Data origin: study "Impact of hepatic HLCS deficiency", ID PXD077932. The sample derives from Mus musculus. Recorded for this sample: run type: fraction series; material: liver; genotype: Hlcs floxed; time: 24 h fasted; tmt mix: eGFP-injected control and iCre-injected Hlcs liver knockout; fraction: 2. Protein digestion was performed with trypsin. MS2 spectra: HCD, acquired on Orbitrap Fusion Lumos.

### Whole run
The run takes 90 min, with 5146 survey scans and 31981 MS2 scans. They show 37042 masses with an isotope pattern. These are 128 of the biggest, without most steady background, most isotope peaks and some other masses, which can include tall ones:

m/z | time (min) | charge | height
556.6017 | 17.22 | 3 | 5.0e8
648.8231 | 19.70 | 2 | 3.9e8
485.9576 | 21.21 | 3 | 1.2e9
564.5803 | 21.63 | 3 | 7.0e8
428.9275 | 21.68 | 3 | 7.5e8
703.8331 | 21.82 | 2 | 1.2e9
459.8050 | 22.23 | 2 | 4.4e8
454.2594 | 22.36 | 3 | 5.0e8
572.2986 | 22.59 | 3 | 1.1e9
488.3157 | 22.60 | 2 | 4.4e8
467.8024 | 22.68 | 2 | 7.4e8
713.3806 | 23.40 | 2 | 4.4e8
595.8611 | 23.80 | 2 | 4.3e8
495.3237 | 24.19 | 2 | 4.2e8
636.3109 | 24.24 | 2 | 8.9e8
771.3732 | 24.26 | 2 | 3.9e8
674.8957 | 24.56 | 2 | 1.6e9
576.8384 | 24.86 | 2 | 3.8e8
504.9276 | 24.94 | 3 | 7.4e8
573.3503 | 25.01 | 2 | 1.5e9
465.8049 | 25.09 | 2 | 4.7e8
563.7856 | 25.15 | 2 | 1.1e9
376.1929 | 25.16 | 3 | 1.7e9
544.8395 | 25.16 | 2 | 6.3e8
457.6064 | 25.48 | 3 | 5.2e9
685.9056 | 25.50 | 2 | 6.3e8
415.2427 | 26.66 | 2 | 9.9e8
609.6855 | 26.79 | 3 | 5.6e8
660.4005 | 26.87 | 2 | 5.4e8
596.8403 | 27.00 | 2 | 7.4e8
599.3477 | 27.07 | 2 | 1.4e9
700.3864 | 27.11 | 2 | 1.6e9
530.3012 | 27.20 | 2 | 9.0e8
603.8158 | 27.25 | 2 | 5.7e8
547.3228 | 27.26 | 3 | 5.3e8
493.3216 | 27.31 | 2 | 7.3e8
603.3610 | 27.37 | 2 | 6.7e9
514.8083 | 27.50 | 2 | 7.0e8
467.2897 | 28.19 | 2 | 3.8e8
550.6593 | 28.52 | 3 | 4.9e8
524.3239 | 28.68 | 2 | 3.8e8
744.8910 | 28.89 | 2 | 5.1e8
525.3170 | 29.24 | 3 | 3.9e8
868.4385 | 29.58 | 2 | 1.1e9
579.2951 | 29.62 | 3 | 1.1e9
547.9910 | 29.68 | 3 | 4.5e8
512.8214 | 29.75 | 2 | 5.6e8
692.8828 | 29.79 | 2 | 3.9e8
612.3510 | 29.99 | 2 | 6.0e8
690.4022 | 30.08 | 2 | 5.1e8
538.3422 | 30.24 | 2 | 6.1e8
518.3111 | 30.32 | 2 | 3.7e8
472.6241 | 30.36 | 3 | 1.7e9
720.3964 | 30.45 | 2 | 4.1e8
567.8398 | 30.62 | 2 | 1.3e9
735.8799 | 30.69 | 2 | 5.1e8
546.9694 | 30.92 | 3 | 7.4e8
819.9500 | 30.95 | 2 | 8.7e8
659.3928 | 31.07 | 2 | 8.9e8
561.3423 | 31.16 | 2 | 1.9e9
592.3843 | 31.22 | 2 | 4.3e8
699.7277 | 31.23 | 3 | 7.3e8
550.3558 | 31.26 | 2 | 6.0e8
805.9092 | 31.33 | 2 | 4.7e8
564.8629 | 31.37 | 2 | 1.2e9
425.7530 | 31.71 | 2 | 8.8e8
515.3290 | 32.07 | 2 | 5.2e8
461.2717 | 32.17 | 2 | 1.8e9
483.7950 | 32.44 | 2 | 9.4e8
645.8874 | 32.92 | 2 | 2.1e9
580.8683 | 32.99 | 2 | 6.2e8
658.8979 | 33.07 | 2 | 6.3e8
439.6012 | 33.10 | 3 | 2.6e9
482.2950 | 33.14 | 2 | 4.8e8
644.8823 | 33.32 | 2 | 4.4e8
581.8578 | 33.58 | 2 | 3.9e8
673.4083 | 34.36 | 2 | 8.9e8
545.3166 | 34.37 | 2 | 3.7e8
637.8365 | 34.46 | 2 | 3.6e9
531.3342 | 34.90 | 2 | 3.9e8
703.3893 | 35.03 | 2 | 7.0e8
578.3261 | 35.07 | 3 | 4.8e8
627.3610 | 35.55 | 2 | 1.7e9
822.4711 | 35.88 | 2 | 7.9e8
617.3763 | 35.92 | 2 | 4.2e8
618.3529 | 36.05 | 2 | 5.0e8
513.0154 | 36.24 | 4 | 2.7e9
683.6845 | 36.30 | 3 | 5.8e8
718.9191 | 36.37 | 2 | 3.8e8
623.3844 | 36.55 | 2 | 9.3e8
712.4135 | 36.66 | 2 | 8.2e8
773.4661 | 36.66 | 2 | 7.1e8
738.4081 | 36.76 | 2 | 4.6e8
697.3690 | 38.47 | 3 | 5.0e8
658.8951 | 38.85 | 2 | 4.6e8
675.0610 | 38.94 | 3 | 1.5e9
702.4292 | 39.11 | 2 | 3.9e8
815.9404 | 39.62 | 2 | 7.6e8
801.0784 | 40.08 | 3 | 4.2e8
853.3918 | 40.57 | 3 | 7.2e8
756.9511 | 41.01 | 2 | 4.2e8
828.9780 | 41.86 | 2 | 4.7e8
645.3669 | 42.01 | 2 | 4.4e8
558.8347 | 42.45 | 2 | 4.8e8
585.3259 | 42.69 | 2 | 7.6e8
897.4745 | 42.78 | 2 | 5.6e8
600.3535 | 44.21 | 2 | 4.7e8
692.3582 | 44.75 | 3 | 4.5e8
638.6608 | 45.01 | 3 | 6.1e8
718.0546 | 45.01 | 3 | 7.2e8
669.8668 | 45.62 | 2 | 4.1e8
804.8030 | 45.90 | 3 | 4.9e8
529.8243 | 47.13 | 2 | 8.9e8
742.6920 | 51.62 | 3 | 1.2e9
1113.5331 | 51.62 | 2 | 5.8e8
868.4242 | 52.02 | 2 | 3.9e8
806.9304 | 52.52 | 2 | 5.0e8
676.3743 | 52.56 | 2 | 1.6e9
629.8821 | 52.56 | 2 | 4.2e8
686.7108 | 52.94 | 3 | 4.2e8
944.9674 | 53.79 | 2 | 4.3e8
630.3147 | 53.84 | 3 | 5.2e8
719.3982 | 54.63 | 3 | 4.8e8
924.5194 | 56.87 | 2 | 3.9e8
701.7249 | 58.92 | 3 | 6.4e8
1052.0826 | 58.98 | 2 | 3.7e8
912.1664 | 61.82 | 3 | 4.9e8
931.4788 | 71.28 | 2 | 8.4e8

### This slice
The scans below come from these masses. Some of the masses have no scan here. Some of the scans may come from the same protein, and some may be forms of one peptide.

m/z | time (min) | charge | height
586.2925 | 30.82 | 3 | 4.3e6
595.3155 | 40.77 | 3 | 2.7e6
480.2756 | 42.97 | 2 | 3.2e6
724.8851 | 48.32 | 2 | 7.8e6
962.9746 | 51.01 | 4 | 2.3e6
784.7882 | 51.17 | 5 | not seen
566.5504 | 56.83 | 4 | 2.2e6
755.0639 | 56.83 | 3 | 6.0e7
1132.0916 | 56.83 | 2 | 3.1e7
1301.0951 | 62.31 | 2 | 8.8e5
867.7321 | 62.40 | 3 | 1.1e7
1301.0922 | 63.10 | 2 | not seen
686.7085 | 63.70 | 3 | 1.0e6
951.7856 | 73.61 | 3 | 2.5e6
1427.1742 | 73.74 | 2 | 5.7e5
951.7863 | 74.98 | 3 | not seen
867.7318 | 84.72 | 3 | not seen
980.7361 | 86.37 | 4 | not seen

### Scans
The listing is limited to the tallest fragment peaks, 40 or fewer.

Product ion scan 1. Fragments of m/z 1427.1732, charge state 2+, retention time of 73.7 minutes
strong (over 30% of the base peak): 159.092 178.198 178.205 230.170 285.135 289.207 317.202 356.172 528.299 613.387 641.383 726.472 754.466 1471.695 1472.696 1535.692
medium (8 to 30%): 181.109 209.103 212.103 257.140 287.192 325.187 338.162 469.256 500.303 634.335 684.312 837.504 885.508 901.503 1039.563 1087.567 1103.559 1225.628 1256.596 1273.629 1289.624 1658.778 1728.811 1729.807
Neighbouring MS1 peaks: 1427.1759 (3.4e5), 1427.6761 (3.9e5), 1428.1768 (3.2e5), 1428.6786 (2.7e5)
Peaks accounted for: 159.09 = immonium W | 181.11 = int AH-CO | 209.10 = int AH | 212.10 = int PN | 230.17 = tag ion | 257.14 = int HF-CO | 285.14 = int HF | 289.21 = a1 | 317.20 = b1 | 325.19 = int PNI | 356.17 = int AHF | 469.26 = int HFAL | 500.30 = a3 | 528.30 = b3 | 613.39 = a4 | 634.34 = y5 | 641.38 = b4 | 726.47 = a5 | 754.47 = b5 | 885.51 = b6 | 1087.57 = b8 | 1256.60 = b10-NH3 | 1273.63 = b10 | 1471.70 = b12-CH4SO | 1472.70 = b12-CH4SO M+1 | 1535.69 = b12 | 1728.81 = b14-CH4SO | 1729.81 = b14-CH4SO M+1
Top candidate: [+229.1629]-SPNIIMSDADM[+15.9949]DWAVEQAHFALF [moderate] / [+229.1629]-SPNIIM[+15.9949]SDADMDWAVEQAHFALF [very weak]
Too few site-determining ions to place the modification firmly.
Source protein: Aldehyde dehydrogenase, mitochondrial (Aldh2, P47738)

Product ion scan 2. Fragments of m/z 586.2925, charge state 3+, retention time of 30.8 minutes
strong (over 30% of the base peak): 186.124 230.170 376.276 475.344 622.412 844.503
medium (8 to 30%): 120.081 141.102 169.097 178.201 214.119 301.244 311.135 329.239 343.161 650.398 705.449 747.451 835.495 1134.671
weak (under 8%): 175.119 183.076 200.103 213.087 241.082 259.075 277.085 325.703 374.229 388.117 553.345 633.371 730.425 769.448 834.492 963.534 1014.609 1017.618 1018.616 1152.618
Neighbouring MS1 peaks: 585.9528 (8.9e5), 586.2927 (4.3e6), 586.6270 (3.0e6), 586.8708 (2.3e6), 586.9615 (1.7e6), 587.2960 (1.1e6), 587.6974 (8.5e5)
Peaks accounted for: 120.08 = immonium F | 186.12 = a2 | 200.10 = int AQ | 214.12 = b2 | 230.17 = tag ion | 259.08 = int EM[+15.9949]-H2O | 277.09 = int EM[+15.9949] | 343.16 = b3 | 376.28 = y1 | 475.34 = y2 | 622.41 = y3 | 705.45 = y4-CH4SO | 769.45 = y4 | 834.49 = y5-CH4SO | 963.53 = y6-CH4SO
Top candidate: NVEAQSTEEM[+15.9949]FVK[+229.1629] [very strong]
Source protein: Leukocyte surface antigen CD47 (Cd47, Q61735)

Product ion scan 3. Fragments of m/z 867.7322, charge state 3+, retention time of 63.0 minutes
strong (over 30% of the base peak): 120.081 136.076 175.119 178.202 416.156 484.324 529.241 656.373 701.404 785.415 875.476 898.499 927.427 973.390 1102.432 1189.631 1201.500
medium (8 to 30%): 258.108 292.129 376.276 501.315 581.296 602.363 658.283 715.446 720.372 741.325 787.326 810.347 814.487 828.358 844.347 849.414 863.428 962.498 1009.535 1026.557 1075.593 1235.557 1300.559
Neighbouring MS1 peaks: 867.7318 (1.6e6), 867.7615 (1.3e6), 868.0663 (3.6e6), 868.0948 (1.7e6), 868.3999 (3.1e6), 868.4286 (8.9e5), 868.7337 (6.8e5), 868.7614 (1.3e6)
Peaks accounted for: 120.08 = immonium F | 136.08 = immonium Y | 175.12 = y1 | 292.13 = int YQ | 416.16 = b3 | 484.32 = y4-CH4SO | 529.24 = b4 | 656.37 = y6-CH4SO | 658.28 = b5 | 720.37 = y6 | 785.42 = y7-CH4SO | 787.33 = b6 | 844.35 = b7 | 849.41 = y7 | 898.50 = y8-CH4SO | 962.50 = y8 | 973.39 = b8 | 1026.56 = y9-CH4SO | 1102.43 = b9 | 1201.50 = b10
Top candidate: DYHIEEGEEVFYQLEGDM[+15.9949]ILR [very strong]
Source protein: 3-hydroxyanthranilate 3,4-dioxygenase (Haao, Q78JT3)

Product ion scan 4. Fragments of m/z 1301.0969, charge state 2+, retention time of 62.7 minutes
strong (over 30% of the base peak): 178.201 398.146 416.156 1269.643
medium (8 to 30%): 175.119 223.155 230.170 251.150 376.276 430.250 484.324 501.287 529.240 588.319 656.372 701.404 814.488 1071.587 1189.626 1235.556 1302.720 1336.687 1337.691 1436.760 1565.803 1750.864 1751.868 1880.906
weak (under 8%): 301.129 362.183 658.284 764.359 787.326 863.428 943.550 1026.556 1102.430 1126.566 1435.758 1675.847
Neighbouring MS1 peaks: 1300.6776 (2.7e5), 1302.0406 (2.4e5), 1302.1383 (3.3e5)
Same neutral mass as scan 3, at another charge and at about the same time. Shared peaks include scan 3's b3, b4, b5, b6, b9 and y1.
Peaks accounted for: 175.12 = y1 | 398.15 = b3-H2O | 416.16 = b3 | 484.32 = y4-CH4SO | 529.24 = b4 | 656.37 = y6-CH4SO | 658.28 = b5 | 787.33 = b6 | 1026.56 = y9-CH4SO | 1102.43 = b9 | 1189.63 = y10-CH4SO | 1336.69 = y11-CH4SO | 1337.69 = y11-CH4SO M+1 | 1435.76 = y12-CH4SO | 1436.76 = y12-CH4SO M+1 | 1750.86 = y15-CH4SO | 1751.87 = y15-CH4SO M+1
Top candidate: DYHIEEGEEVFYQLEGDM[+15.9949]ILR [strong]
Source protein: 3-hydroxyanthranilate 3,4-dioxygenase (Haao, Q78JT3)

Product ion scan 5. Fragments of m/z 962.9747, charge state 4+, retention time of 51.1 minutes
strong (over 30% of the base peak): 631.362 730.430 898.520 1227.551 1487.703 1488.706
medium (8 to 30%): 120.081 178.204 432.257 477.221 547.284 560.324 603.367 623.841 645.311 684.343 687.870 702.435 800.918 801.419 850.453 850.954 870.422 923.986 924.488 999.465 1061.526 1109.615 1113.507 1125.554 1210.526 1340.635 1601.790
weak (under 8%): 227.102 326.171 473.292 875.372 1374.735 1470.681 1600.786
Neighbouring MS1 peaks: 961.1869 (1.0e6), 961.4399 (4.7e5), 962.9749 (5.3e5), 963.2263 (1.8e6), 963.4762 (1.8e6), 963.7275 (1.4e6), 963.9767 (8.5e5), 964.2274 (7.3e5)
Peaks accounted for: 120.08 = immonium F | 227.10 = int PE | 326.17 = int PEV | 432.26 = y4 | 473.29 = b3 | 477.22 = int PNHQ | 547.28 = y5 | 560.32 = b4 | 603.37 = a5 | 623.84 = b11++ | 631.36 = b5 | 645.31 = int PAPNHQ | 684.34 = y6 | 687.87 = b12++ | 702.44 = a6 | 730.43 = b6 | 800.92 = b14++ | 801.42 = b14++ M+1 | 850.45 = b15++ | 850.95 = b15++ M+1 | 870.42 = y7 | 898.52 = b8 | 923.99 = b16++ | 924.49 = b16++ M+1 | 999.47 = y8 | 1109.62 = b10 | 1113.51 = y9 | 1210.53 = y10-NH3 | 1227.55 = y10 | 1340.64 = y11 | 1374.74 = b12 | 1470.68 = y12-NH3 | 1487.70 = y12 | 1488.71 = y12 M+1 | 1600.79 = y13 | 1601.79 = y13 M+1
Top candidate: [+229.1629]-AATSAVPAPNHQPEVFC[+57.0215]NQIFINNEWHDAVSR [very strong]
Source protein: Aldehyde dehydrogenase, mitochondrial (Aldh2, P47738)

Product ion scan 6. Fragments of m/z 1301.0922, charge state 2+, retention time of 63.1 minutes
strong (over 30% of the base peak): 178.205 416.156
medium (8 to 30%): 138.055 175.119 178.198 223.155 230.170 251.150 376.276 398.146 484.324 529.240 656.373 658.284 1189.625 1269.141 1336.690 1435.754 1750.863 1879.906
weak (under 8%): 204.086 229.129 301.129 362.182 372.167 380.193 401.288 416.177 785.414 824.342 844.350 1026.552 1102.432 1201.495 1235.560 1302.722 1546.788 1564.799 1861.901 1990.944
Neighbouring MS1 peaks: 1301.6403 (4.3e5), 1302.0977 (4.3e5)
The same neutral mass as scan 3, in a different charge state and at about the same time. Shared peaks include that scan's b3, b4, b5, b7, b9, b10 and y1.
Peaks accounted for: 175.12 = y1 | 362.18 = int HIE-H2O | 380.19 = int HIE | 398.15 = b3-H2O | 401.29 = y3 | 416.16 = b3 | 484.32 = y4-CH4SO | 529.24 = b4 | 656.37 = y6-CH4SO | 658.28 = b5 | 785.41 = y7-CH4SO | 844.35 = b7 | 1026.55 = y9-CH4SO | 1102.43 = b9 | 1189.63 = y10-CH4SO | 1201.50 = b10 | 1336.69 = y11-CH4SO | 1435.75 = y12-CH4SO | 1564.80 = y13-CH4SO | 1750.86 = y15-CH4SO | 1879.91 = y16-CH4SO
Top candidate: DYHIEEGEEVFYQLEGDM[+15.9949]ILR [strong]
Source protein: 3-hydroxyanthranilate 3,4-dioxygenase (Haao, Q78JT3)

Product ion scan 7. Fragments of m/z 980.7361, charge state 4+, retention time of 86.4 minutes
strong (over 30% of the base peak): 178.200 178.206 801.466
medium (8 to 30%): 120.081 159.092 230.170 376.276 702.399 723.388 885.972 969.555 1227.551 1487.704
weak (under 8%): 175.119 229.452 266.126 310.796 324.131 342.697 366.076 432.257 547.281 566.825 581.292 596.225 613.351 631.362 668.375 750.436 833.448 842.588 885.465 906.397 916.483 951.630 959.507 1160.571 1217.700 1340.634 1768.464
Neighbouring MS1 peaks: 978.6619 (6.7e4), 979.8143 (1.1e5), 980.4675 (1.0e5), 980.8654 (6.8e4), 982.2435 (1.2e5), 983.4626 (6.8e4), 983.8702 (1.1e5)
Relative to scan 5, the neutral mass is about 71.05 Da heavier. Shared peaks include scan 5's y4, y5, y10, y11 and y12. Shifted by that mass, divided by the ion's charge: that scan's b4 to 631.36 (b5 here), b5 to 702.40 (b6 here), b6 to 801.47 (b7 here), b8 to 969.56 (b9 here), b12++ to 723.39 (b13++ here).
Peaks accounted for: 120.08 = immonium F | 159.09 = immonium W | 175.12 = y1 | 230.17 = tag ion | 266.13 = int HQ | 324.13 = int HDA | 432.26 = y4 | 547.28 = y5 | 613.35 = b5-H2O | 631.36 = b5 | 702.40 = b6 | 723.39 = b13++ | 801.47 = b7 | 885.97 = b16++ | 959.51 = b17++ | 969.56 = b9 | 1160.57 = b20++ | 1227.55 = y10 | 1340.63 = y11 | 1487.70 = y12
Top candidate: [+229.1629]-AAATSAVPAPNHQPEVFC[+57.0215]NQIFINNEWHDAVSR [strong]
Source protein: Aldehyde dehydrogenase, mitochondrial (Aldh2, P47738)

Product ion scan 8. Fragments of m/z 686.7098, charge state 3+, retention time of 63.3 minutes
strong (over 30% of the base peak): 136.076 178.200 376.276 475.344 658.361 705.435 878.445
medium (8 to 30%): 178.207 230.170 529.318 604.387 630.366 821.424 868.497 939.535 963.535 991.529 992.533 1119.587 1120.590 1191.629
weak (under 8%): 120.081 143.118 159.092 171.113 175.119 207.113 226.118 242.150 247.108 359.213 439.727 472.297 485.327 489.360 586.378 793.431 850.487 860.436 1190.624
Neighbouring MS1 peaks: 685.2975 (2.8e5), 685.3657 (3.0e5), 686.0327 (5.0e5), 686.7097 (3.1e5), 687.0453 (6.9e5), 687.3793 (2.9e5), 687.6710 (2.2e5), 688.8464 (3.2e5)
Peaks accounted for: 136.08 = immonium Y | 143.12 = int LG-CO | 171.11 = int LG | 230.17 = tag ion | 242.15 = int LQ | 359.21 = b1 | 376.28 = y1 | 472.30 = b2 | 475.34 = y2 | 529.32 = b3 | 586.38 = y3-H2O | 604.39 = y3 | 630.37 = a4 | 658.36 = b4 | 705.44 = y4 | 793.43 = a5 | 821.42 = b5 | 850.49 = y5-H2O | 860.44 = b6-H2O | 868.50 = y5 | 878.45 = b6 | 939.54 = y6 | 963.54 = a7 | 991.53 = b7 | 992.53 = b7 M+1 | 1119.59 = b8 | 1190.62 = b9
Top candidate: [+229.1629]-ELGEYGLQAYTEVK[+229.1629] [very strong]
Source protein: Aldehyde dehydrogenase, mitochondrial (Aldh2, P47738)

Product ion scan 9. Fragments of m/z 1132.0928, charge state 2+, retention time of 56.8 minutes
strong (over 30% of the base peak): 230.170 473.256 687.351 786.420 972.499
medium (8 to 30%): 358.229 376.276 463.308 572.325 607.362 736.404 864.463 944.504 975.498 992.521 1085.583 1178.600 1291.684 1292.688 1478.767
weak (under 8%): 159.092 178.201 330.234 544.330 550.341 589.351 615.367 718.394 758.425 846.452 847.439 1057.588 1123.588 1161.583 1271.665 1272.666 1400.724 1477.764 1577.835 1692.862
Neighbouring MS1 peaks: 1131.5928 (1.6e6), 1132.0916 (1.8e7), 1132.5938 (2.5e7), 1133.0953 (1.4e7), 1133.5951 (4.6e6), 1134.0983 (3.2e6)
Peaks accounted for: 159.09 = immonium W | 230.17 = tag ion | 330.23 = a1 | 358.23 = b1 | 376.28 = y1 | 463.31 = y2 | 473.26 = b2 | 544.33 = a3 | 550.34 = y3 | 572.33 = b3 | 589.35 = y4-H2O | 607.36 = y4 | 687.35 = b4 | 718.39 = y5-H2O | 736.40 = y5 | 758.43 = a5 | 786.42 = b5 | 846.45 = y6-H2O | 847.44 = y6-NH3 | 864.46 = y6 | 944.50 = a6 | 972.50 = b6 | 975.50 = y7-NH3 | 992.52 = y7 | 1057.59 = a7 | 1085.58 = b7 | 1123.59 = p-NH3++ | 1161.58 = y8-NH3 | 1178.60 = y8 | 1271.67 = b8 | 1272.67 = b8 M+1 | 1291.68 = y9 | 1292.69 = y9 M+1 | 1477.76 = y10
Top candidate: [+229.1629]-QDVDVWLWQQEGSSK[+229.1629] [very strong]
Source protein: 3-hydroxyanthranilate 3,4-dioxygenase (Haao, Q78JT3)

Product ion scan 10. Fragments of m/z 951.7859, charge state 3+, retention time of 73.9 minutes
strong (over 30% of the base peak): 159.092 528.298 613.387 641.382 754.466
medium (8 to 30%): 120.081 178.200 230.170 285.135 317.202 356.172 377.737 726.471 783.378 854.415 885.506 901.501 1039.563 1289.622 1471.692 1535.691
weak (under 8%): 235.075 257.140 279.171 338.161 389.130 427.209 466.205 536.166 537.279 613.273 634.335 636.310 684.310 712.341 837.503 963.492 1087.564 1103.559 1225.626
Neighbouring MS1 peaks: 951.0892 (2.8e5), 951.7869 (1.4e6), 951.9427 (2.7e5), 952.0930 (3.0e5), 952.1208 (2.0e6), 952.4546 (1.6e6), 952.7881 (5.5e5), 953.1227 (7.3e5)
Peaks accounted for: 120.08 = immonium F | 159.09 = immonium W | 230.17 = tag ion | 235.08 = int M[+15.9949]S | 257.14 = int HF-CO | 279.17 = y2 | 285.14 = int HF | 317.20 = b1 | 356.17 = int AHF | 389.13 = int SDAD | 427.21 = int AHFA | 466.21 = int EQAH | 528.30 = b3 | 613.39 = a4 | 634.34 = y5 | 641.38 = b4 | 726.47 = a5 | 754.47 = b5 | 837.50 = b6-CH4SO | 901.50 = b6 | 1039.56 = b8-CH4SO | 1103.56 = b8 | 1225.63 = b10-CH4SO | 1289.62 = b10 | 1471.69 = b12-CH4SO | 1535.69 = b12
Top candidate: [+229.1629]-SPNIIM[+15.9949]SDADMDWAVEQAHFALF [strong]
Source protein: Aldehyde dehydrogenase, mitochondrial (Aldh2, P47738)

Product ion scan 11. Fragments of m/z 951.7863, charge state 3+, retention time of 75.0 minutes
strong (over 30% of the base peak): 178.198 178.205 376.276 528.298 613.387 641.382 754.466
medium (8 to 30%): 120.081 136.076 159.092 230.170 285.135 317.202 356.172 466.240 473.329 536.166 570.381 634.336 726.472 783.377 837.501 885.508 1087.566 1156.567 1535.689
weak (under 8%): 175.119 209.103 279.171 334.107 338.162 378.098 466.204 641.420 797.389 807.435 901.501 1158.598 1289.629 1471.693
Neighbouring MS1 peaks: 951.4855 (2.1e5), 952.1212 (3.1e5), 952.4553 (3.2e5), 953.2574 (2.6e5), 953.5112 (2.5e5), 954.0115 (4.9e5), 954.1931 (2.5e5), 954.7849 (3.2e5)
Same precursor as scan 10. A modification may sit on another residue here, which would move the fragments between the two sites. The peaks in common include that scan's b1, b3, b4, b5, b12, y2 and y5.
Peaks accounted for: 120.08 = immonium F | 159.09 = immonium W | 230.17 = tag ion | 279.17 = y2 | 317.20 = b1 | 334.11 = int MSD | 356.17 = int AHF | 378.10 = int DM[+15.9949]D | 466.20 = int EQAH | 528.30 = b3 | 613.39 = a4 | 634.34 = y5 | 641.38 = b4 | 726.47 = a5 | 754.47 = b5 | 885.51 = b6 | 1087.57 = b8 | 1158.60 = b9 | 1471.69 = b12-CH4SO | 1535.69 = b12
Top candidate: [+229.1629]-SPNIIMSDADM[+15.9949]DWAVEQAHFALF [moderate] / [+229.1629]-SPNIIM[+15.9949]SDADMDWAVEQAHFALF [very weak]
Too few site-determining ions to place the modification firmly.
Source protein: Aldehyde dehydrogenase, mitochondrial (Aldh2, P47738)

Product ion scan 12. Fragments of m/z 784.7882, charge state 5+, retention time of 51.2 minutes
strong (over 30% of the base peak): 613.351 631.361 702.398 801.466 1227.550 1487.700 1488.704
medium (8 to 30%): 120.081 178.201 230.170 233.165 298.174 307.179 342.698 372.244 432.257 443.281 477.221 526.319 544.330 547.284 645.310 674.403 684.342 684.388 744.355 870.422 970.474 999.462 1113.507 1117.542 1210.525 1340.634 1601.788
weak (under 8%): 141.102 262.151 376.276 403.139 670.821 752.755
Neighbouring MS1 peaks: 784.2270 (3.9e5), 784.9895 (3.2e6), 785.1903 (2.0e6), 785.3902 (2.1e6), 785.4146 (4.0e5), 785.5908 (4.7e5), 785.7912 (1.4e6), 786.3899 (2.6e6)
The same neutral mass as scan 7, in a different charge state, but 35 min earlier. Shared peaks include that scan's b5, b6, b7, y4, y5, y10, y11 and y12.
Peaks accounted for: 120.08 = immonium F | 230.17 = tag ion | 262.15 = y2 | 372.24 = b2 | 403.14 = int C[+57.0215]NQ | 432.26 = y4 | 443.28 = b3 | 477.22 = int PNHQ | 526.32 = b4-H2O | 544.33 = b4 | 547.28 = y5 | 613.35 = b5-H2O | 631.36 = b5 | 645.31 = int PAPNHQ | 670.82 = y11++ | 674.40 = a6 | 684.34 = y6 | 684.39 = b6-H2O | 702.40 = b6 | 744.36 = y12++ | 801.47 = b7 | 870.42 = y7 | 999.46 = y8 | 1113.51 = y9 | 1210.53 = y10-NH3 | 1227.55 = y10 | 1340.63 = y11 | 1487.70 = y12 | 1488.70 = y12 M+1
Top candidate: [+229.1629]-AAATSAVPAPNHQPEVFC[+57.0215]NQIFINNEWHDAVSR [very strong]
Source protein: Aldehyde dehydrogenase, mitochondrial (Aldh2, P47738)

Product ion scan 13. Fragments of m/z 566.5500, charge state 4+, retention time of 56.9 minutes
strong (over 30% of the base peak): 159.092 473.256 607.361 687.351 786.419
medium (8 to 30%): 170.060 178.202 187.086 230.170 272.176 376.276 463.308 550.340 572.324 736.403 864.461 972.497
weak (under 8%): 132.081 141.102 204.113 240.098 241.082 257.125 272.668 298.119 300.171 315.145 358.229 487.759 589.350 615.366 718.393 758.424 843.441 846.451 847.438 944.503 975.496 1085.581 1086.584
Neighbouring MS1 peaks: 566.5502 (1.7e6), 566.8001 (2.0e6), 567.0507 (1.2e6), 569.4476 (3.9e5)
The same neutral mass as scan 9, at another charge and at about the same time. Recurring here: scan 9's b6, b7, y1, y2, y3, y4, y5 and y6.
Peaks accounted for: 159.09 = immonium W | 230.17 = tag ion | 257.13 = int QQ | 272.18 = int WL-CO | 300.17 = int WL | 315.15 = int WQ | 358.23 = b1 | 376.28 = y1 | 463.31 = y2 | 473.26 = b2 | 487.76 = y7-H2O++ | 550.34 = y3 | 572.32 = b3 | 589.35 = y4-H2O | 607.36 = y4 | 687.35 = b4 | 718.39 = y5-H2O | 736.40 = y5 | 758.42 = a5 | 786.42 = b5 | 846.45 = y6-H2O | 847.44 = y6-NH3 | 864.46 = y6 | 944.50 = a6 | 972.50 = b6 | 975.50 = y7-NH3 | 1085.58 = b7 | 1086.58 = b7 M+1
Top candidate: [+229.1629]-QDVDVWLWQQEGSSK[+229.1629] [very strong]
Source protein: 3-hydroxyanthranilate 3,4-dioxygenase (Haao, Q78JT3)

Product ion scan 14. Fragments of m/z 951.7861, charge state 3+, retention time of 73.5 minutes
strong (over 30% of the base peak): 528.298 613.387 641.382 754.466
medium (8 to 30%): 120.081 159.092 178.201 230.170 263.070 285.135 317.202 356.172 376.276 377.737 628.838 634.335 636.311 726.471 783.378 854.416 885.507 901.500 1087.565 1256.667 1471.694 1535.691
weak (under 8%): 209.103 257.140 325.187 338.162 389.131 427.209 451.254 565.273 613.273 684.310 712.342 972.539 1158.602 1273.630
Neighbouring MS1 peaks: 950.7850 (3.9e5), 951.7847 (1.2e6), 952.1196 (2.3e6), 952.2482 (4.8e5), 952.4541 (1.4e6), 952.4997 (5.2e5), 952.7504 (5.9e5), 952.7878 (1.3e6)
The same precursor as scan 10 and at about the same time. A modification may sit on another residue here, which would move the fragments between the two sites. Shared peaks include scan 10's b1, b3, b4, b5, b12 and y5.
Peaks accounted for: 120.08 = immonium F | 159.09 = immonium W | 209.10 = int AH | 230.17 = tag ion | 257.14 = int HF-CO | 263.07 = int DM[+15.9949] | 285.14 = int HF | 317.20 = b1 | 325.19 = int PNI | 356.17 = int AHF | 389.13 = int SDAD | 427.21 = int AHFA | 528.30 = b3 | 613.39 = a4 | 634.34 = y5 | 641.38 = b4 | 726.47 = a5 | 754.47 = b5 | 885.51 = b6 | 972.54 = b7 | 1087.57 = b8 | 1158.60 = b9 | 1273.63 = b10 | 1471.69 = b12-CH4SO | 1535.69 = b12
Top candidate: [+229.1629]-SPNIIMSDADM[+15.9949]DWAVEQAHFALF [very strong]
Source protein: Aldehyde dehydrogenase, mitochondrial (Aldh2, P47738)

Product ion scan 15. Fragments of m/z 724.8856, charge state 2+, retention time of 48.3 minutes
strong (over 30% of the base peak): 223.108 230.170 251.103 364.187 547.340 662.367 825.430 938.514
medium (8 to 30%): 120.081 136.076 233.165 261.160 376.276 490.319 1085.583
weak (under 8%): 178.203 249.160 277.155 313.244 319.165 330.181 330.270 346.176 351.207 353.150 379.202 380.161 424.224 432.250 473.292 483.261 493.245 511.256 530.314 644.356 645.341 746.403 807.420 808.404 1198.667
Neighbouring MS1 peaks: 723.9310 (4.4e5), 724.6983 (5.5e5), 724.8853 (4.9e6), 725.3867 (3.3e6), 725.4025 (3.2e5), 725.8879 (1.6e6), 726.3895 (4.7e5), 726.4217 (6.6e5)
Peaks accounted for: 120.08 = immonium F | 136.08 = immonium Y | 223.11 = a2 | 230.17 = tag ion | 233.17 = int IF-CO | 249.16 = int YI-CO | 251.10 = b2 | 261.16 = int IF | 277.16 = int YI | 346.18 = b3-H2O | 364.19 = b3 | 376.28 = y1 | 424.22 = int YIF | 473.29 = y2-NH3 | 483.26 = a4 | 490.32 = y2 | 493.25 = b4-H2O | 511.26 = b4 | 530.31 = y3-NH3 | 547.34 = y3 | 644.36 = y4-H2O | 645.34 = y4-NH3 | 662.37 = y4 | 807.42 = y5-H2O | 808.40 = y5-NH3 | 825.43 = y5 | 938.51 = y6 | 1085.58 = y7 | 1198.67 = y8
Top candidate: SYIFIYDGNK[+229.1629] [very strong]
Source protein: Leukocyte surface antigen CD47 (Cd47, Q61735)

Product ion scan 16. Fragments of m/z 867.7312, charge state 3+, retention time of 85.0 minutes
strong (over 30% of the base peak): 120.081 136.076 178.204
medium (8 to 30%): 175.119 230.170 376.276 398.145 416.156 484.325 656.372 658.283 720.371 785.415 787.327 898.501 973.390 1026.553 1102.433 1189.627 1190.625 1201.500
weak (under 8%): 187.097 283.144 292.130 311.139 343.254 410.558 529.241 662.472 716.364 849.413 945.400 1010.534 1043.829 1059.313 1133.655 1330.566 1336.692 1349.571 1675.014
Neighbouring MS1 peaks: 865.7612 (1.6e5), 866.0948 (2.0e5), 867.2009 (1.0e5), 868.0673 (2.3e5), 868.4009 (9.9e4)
Same neutral mass as scan 6, at another charge, but 22 min later. Shared peaks include that scan's b3, b4, b5, b9, b10 and y1.
Peaks accounted for: 120.08 = immonium F | 136.08 = immonium Y | 175.12 = y1 | 283.14 = int FY-CO | 292.13 = int YQ | 311.14 = int FY | 398.15 = b3-H2O | 416.16 = b3 | 484.33 = y4-CH4SO | 529.24 = b4 | 656.37 = y6-CH4SO | 658.28 = b5 | 720.37 = y6 | 785.42 = y7-CH4SO | 787.33 = b6 | 849.41 = y7 | 898.50 = y8-CH4SO | 945.40 = a8 | 973.39 = b8 | 1026.55 = y9-CH4SO | 1102.43 = b9 | 1189.63 = y10-CH4SO | 1190.63 = y10-CH4SO M+1 | 1201.50 = b10 | 1330.57 = b11-H2O | 1336.69 = y11-CH4SO
Top candidate: DYHIEEGEEVFYQLEGDM[+15.9949]ILR [very strong]
Source protein: 3-hydroxyanthranilate 3,4-dioxygenase (Haao, Q78JT3)

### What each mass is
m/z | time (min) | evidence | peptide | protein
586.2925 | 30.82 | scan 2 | NVEAQSTEEM[+15.9949]FVK[+229.1629] | Cd47
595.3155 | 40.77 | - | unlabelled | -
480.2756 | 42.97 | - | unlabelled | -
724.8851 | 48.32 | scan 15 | SYIFIYDGNK[+229.1629] | Cd47
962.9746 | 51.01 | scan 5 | [+229.1629]-AATSAVPAPNHQPEVFC[+57.0215]NQIFINNEWHDAVSR | Aldh2
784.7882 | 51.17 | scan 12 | [+229.1629]-AAATSAVPAPNHQPEVFC[+57.0215]NQIFINNEWHDAVSR | Aldh2
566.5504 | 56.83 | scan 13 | [+229.1629]-QDVDVWLWQQEGSSK[+229.1629] | Haao
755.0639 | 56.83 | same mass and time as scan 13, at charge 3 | [+229.1629]-QDVDVWLWQQEGSSK[+229.1629] | Haao
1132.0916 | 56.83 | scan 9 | [+229.1629]-QDVDVWLWQQEGSSK[+229.1629] | Haao
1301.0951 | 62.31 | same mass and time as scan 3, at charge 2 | DYHIEEGEEVFYQLEGDM[+15.9949]ILR | Haao
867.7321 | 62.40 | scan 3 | DYHIEEGEEVFYQLEGDM[+15.9949]ILR | Haao
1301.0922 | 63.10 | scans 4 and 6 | DYHIEEGEEVFYQLEGDM[+15.9949]ILR | Haao
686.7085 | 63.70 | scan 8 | [+229.1629]-ELGEYGLQAYTEVK[+229.1629] | Aldh2
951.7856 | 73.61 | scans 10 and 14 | [+229.1629]-SPNIIMSDADM[+15.9949]DWAVEQAHFALF | Aldh2
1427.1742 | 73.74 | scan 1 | [+229.1629]-SPNIIMSDADM[+15.9949]DWAVEQAHFALF (site uncertain) | Aldh2
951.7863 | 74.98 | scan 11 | [+229.1629]-SPNIIMSDADM[+15.9949]DWAVEQAHFALF (site uncertain) | Aldh2
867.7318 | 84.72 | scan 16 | DYHIEEGEEVFYQLEGDM[+15.9949]ILR | Haao
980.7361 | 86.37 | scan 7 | [+229.1629]-AAATSAVPAPNHQPEVFC[+57.0215]NQIFINNEWHDAVSR | Aldh2

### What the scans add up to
- Scans 1, 5, 7, 8, 10, 11, 12 and 14: 4 peptides of Aldehyde dehydrogenase, mitochondrial (Aldh2, P47738). These scans cover residues 21-53, 292-314 and 495-508 of its 519 residues.
- Scans 2 and 15: 2 peptides of Leukocyte surface antigen CD47 (Cd47, Q61735). These scans cover residues 45-57 and 63-72 of its 303 residues.
- Scans 3, 4, 6, 9, 13 and 16: 2 peptides of 3-hydroxyanthranilate 3,4-dioxygenase (Haao, Q78JT3). These scans cover residues 45-65 and 224-238 of its 286 residues.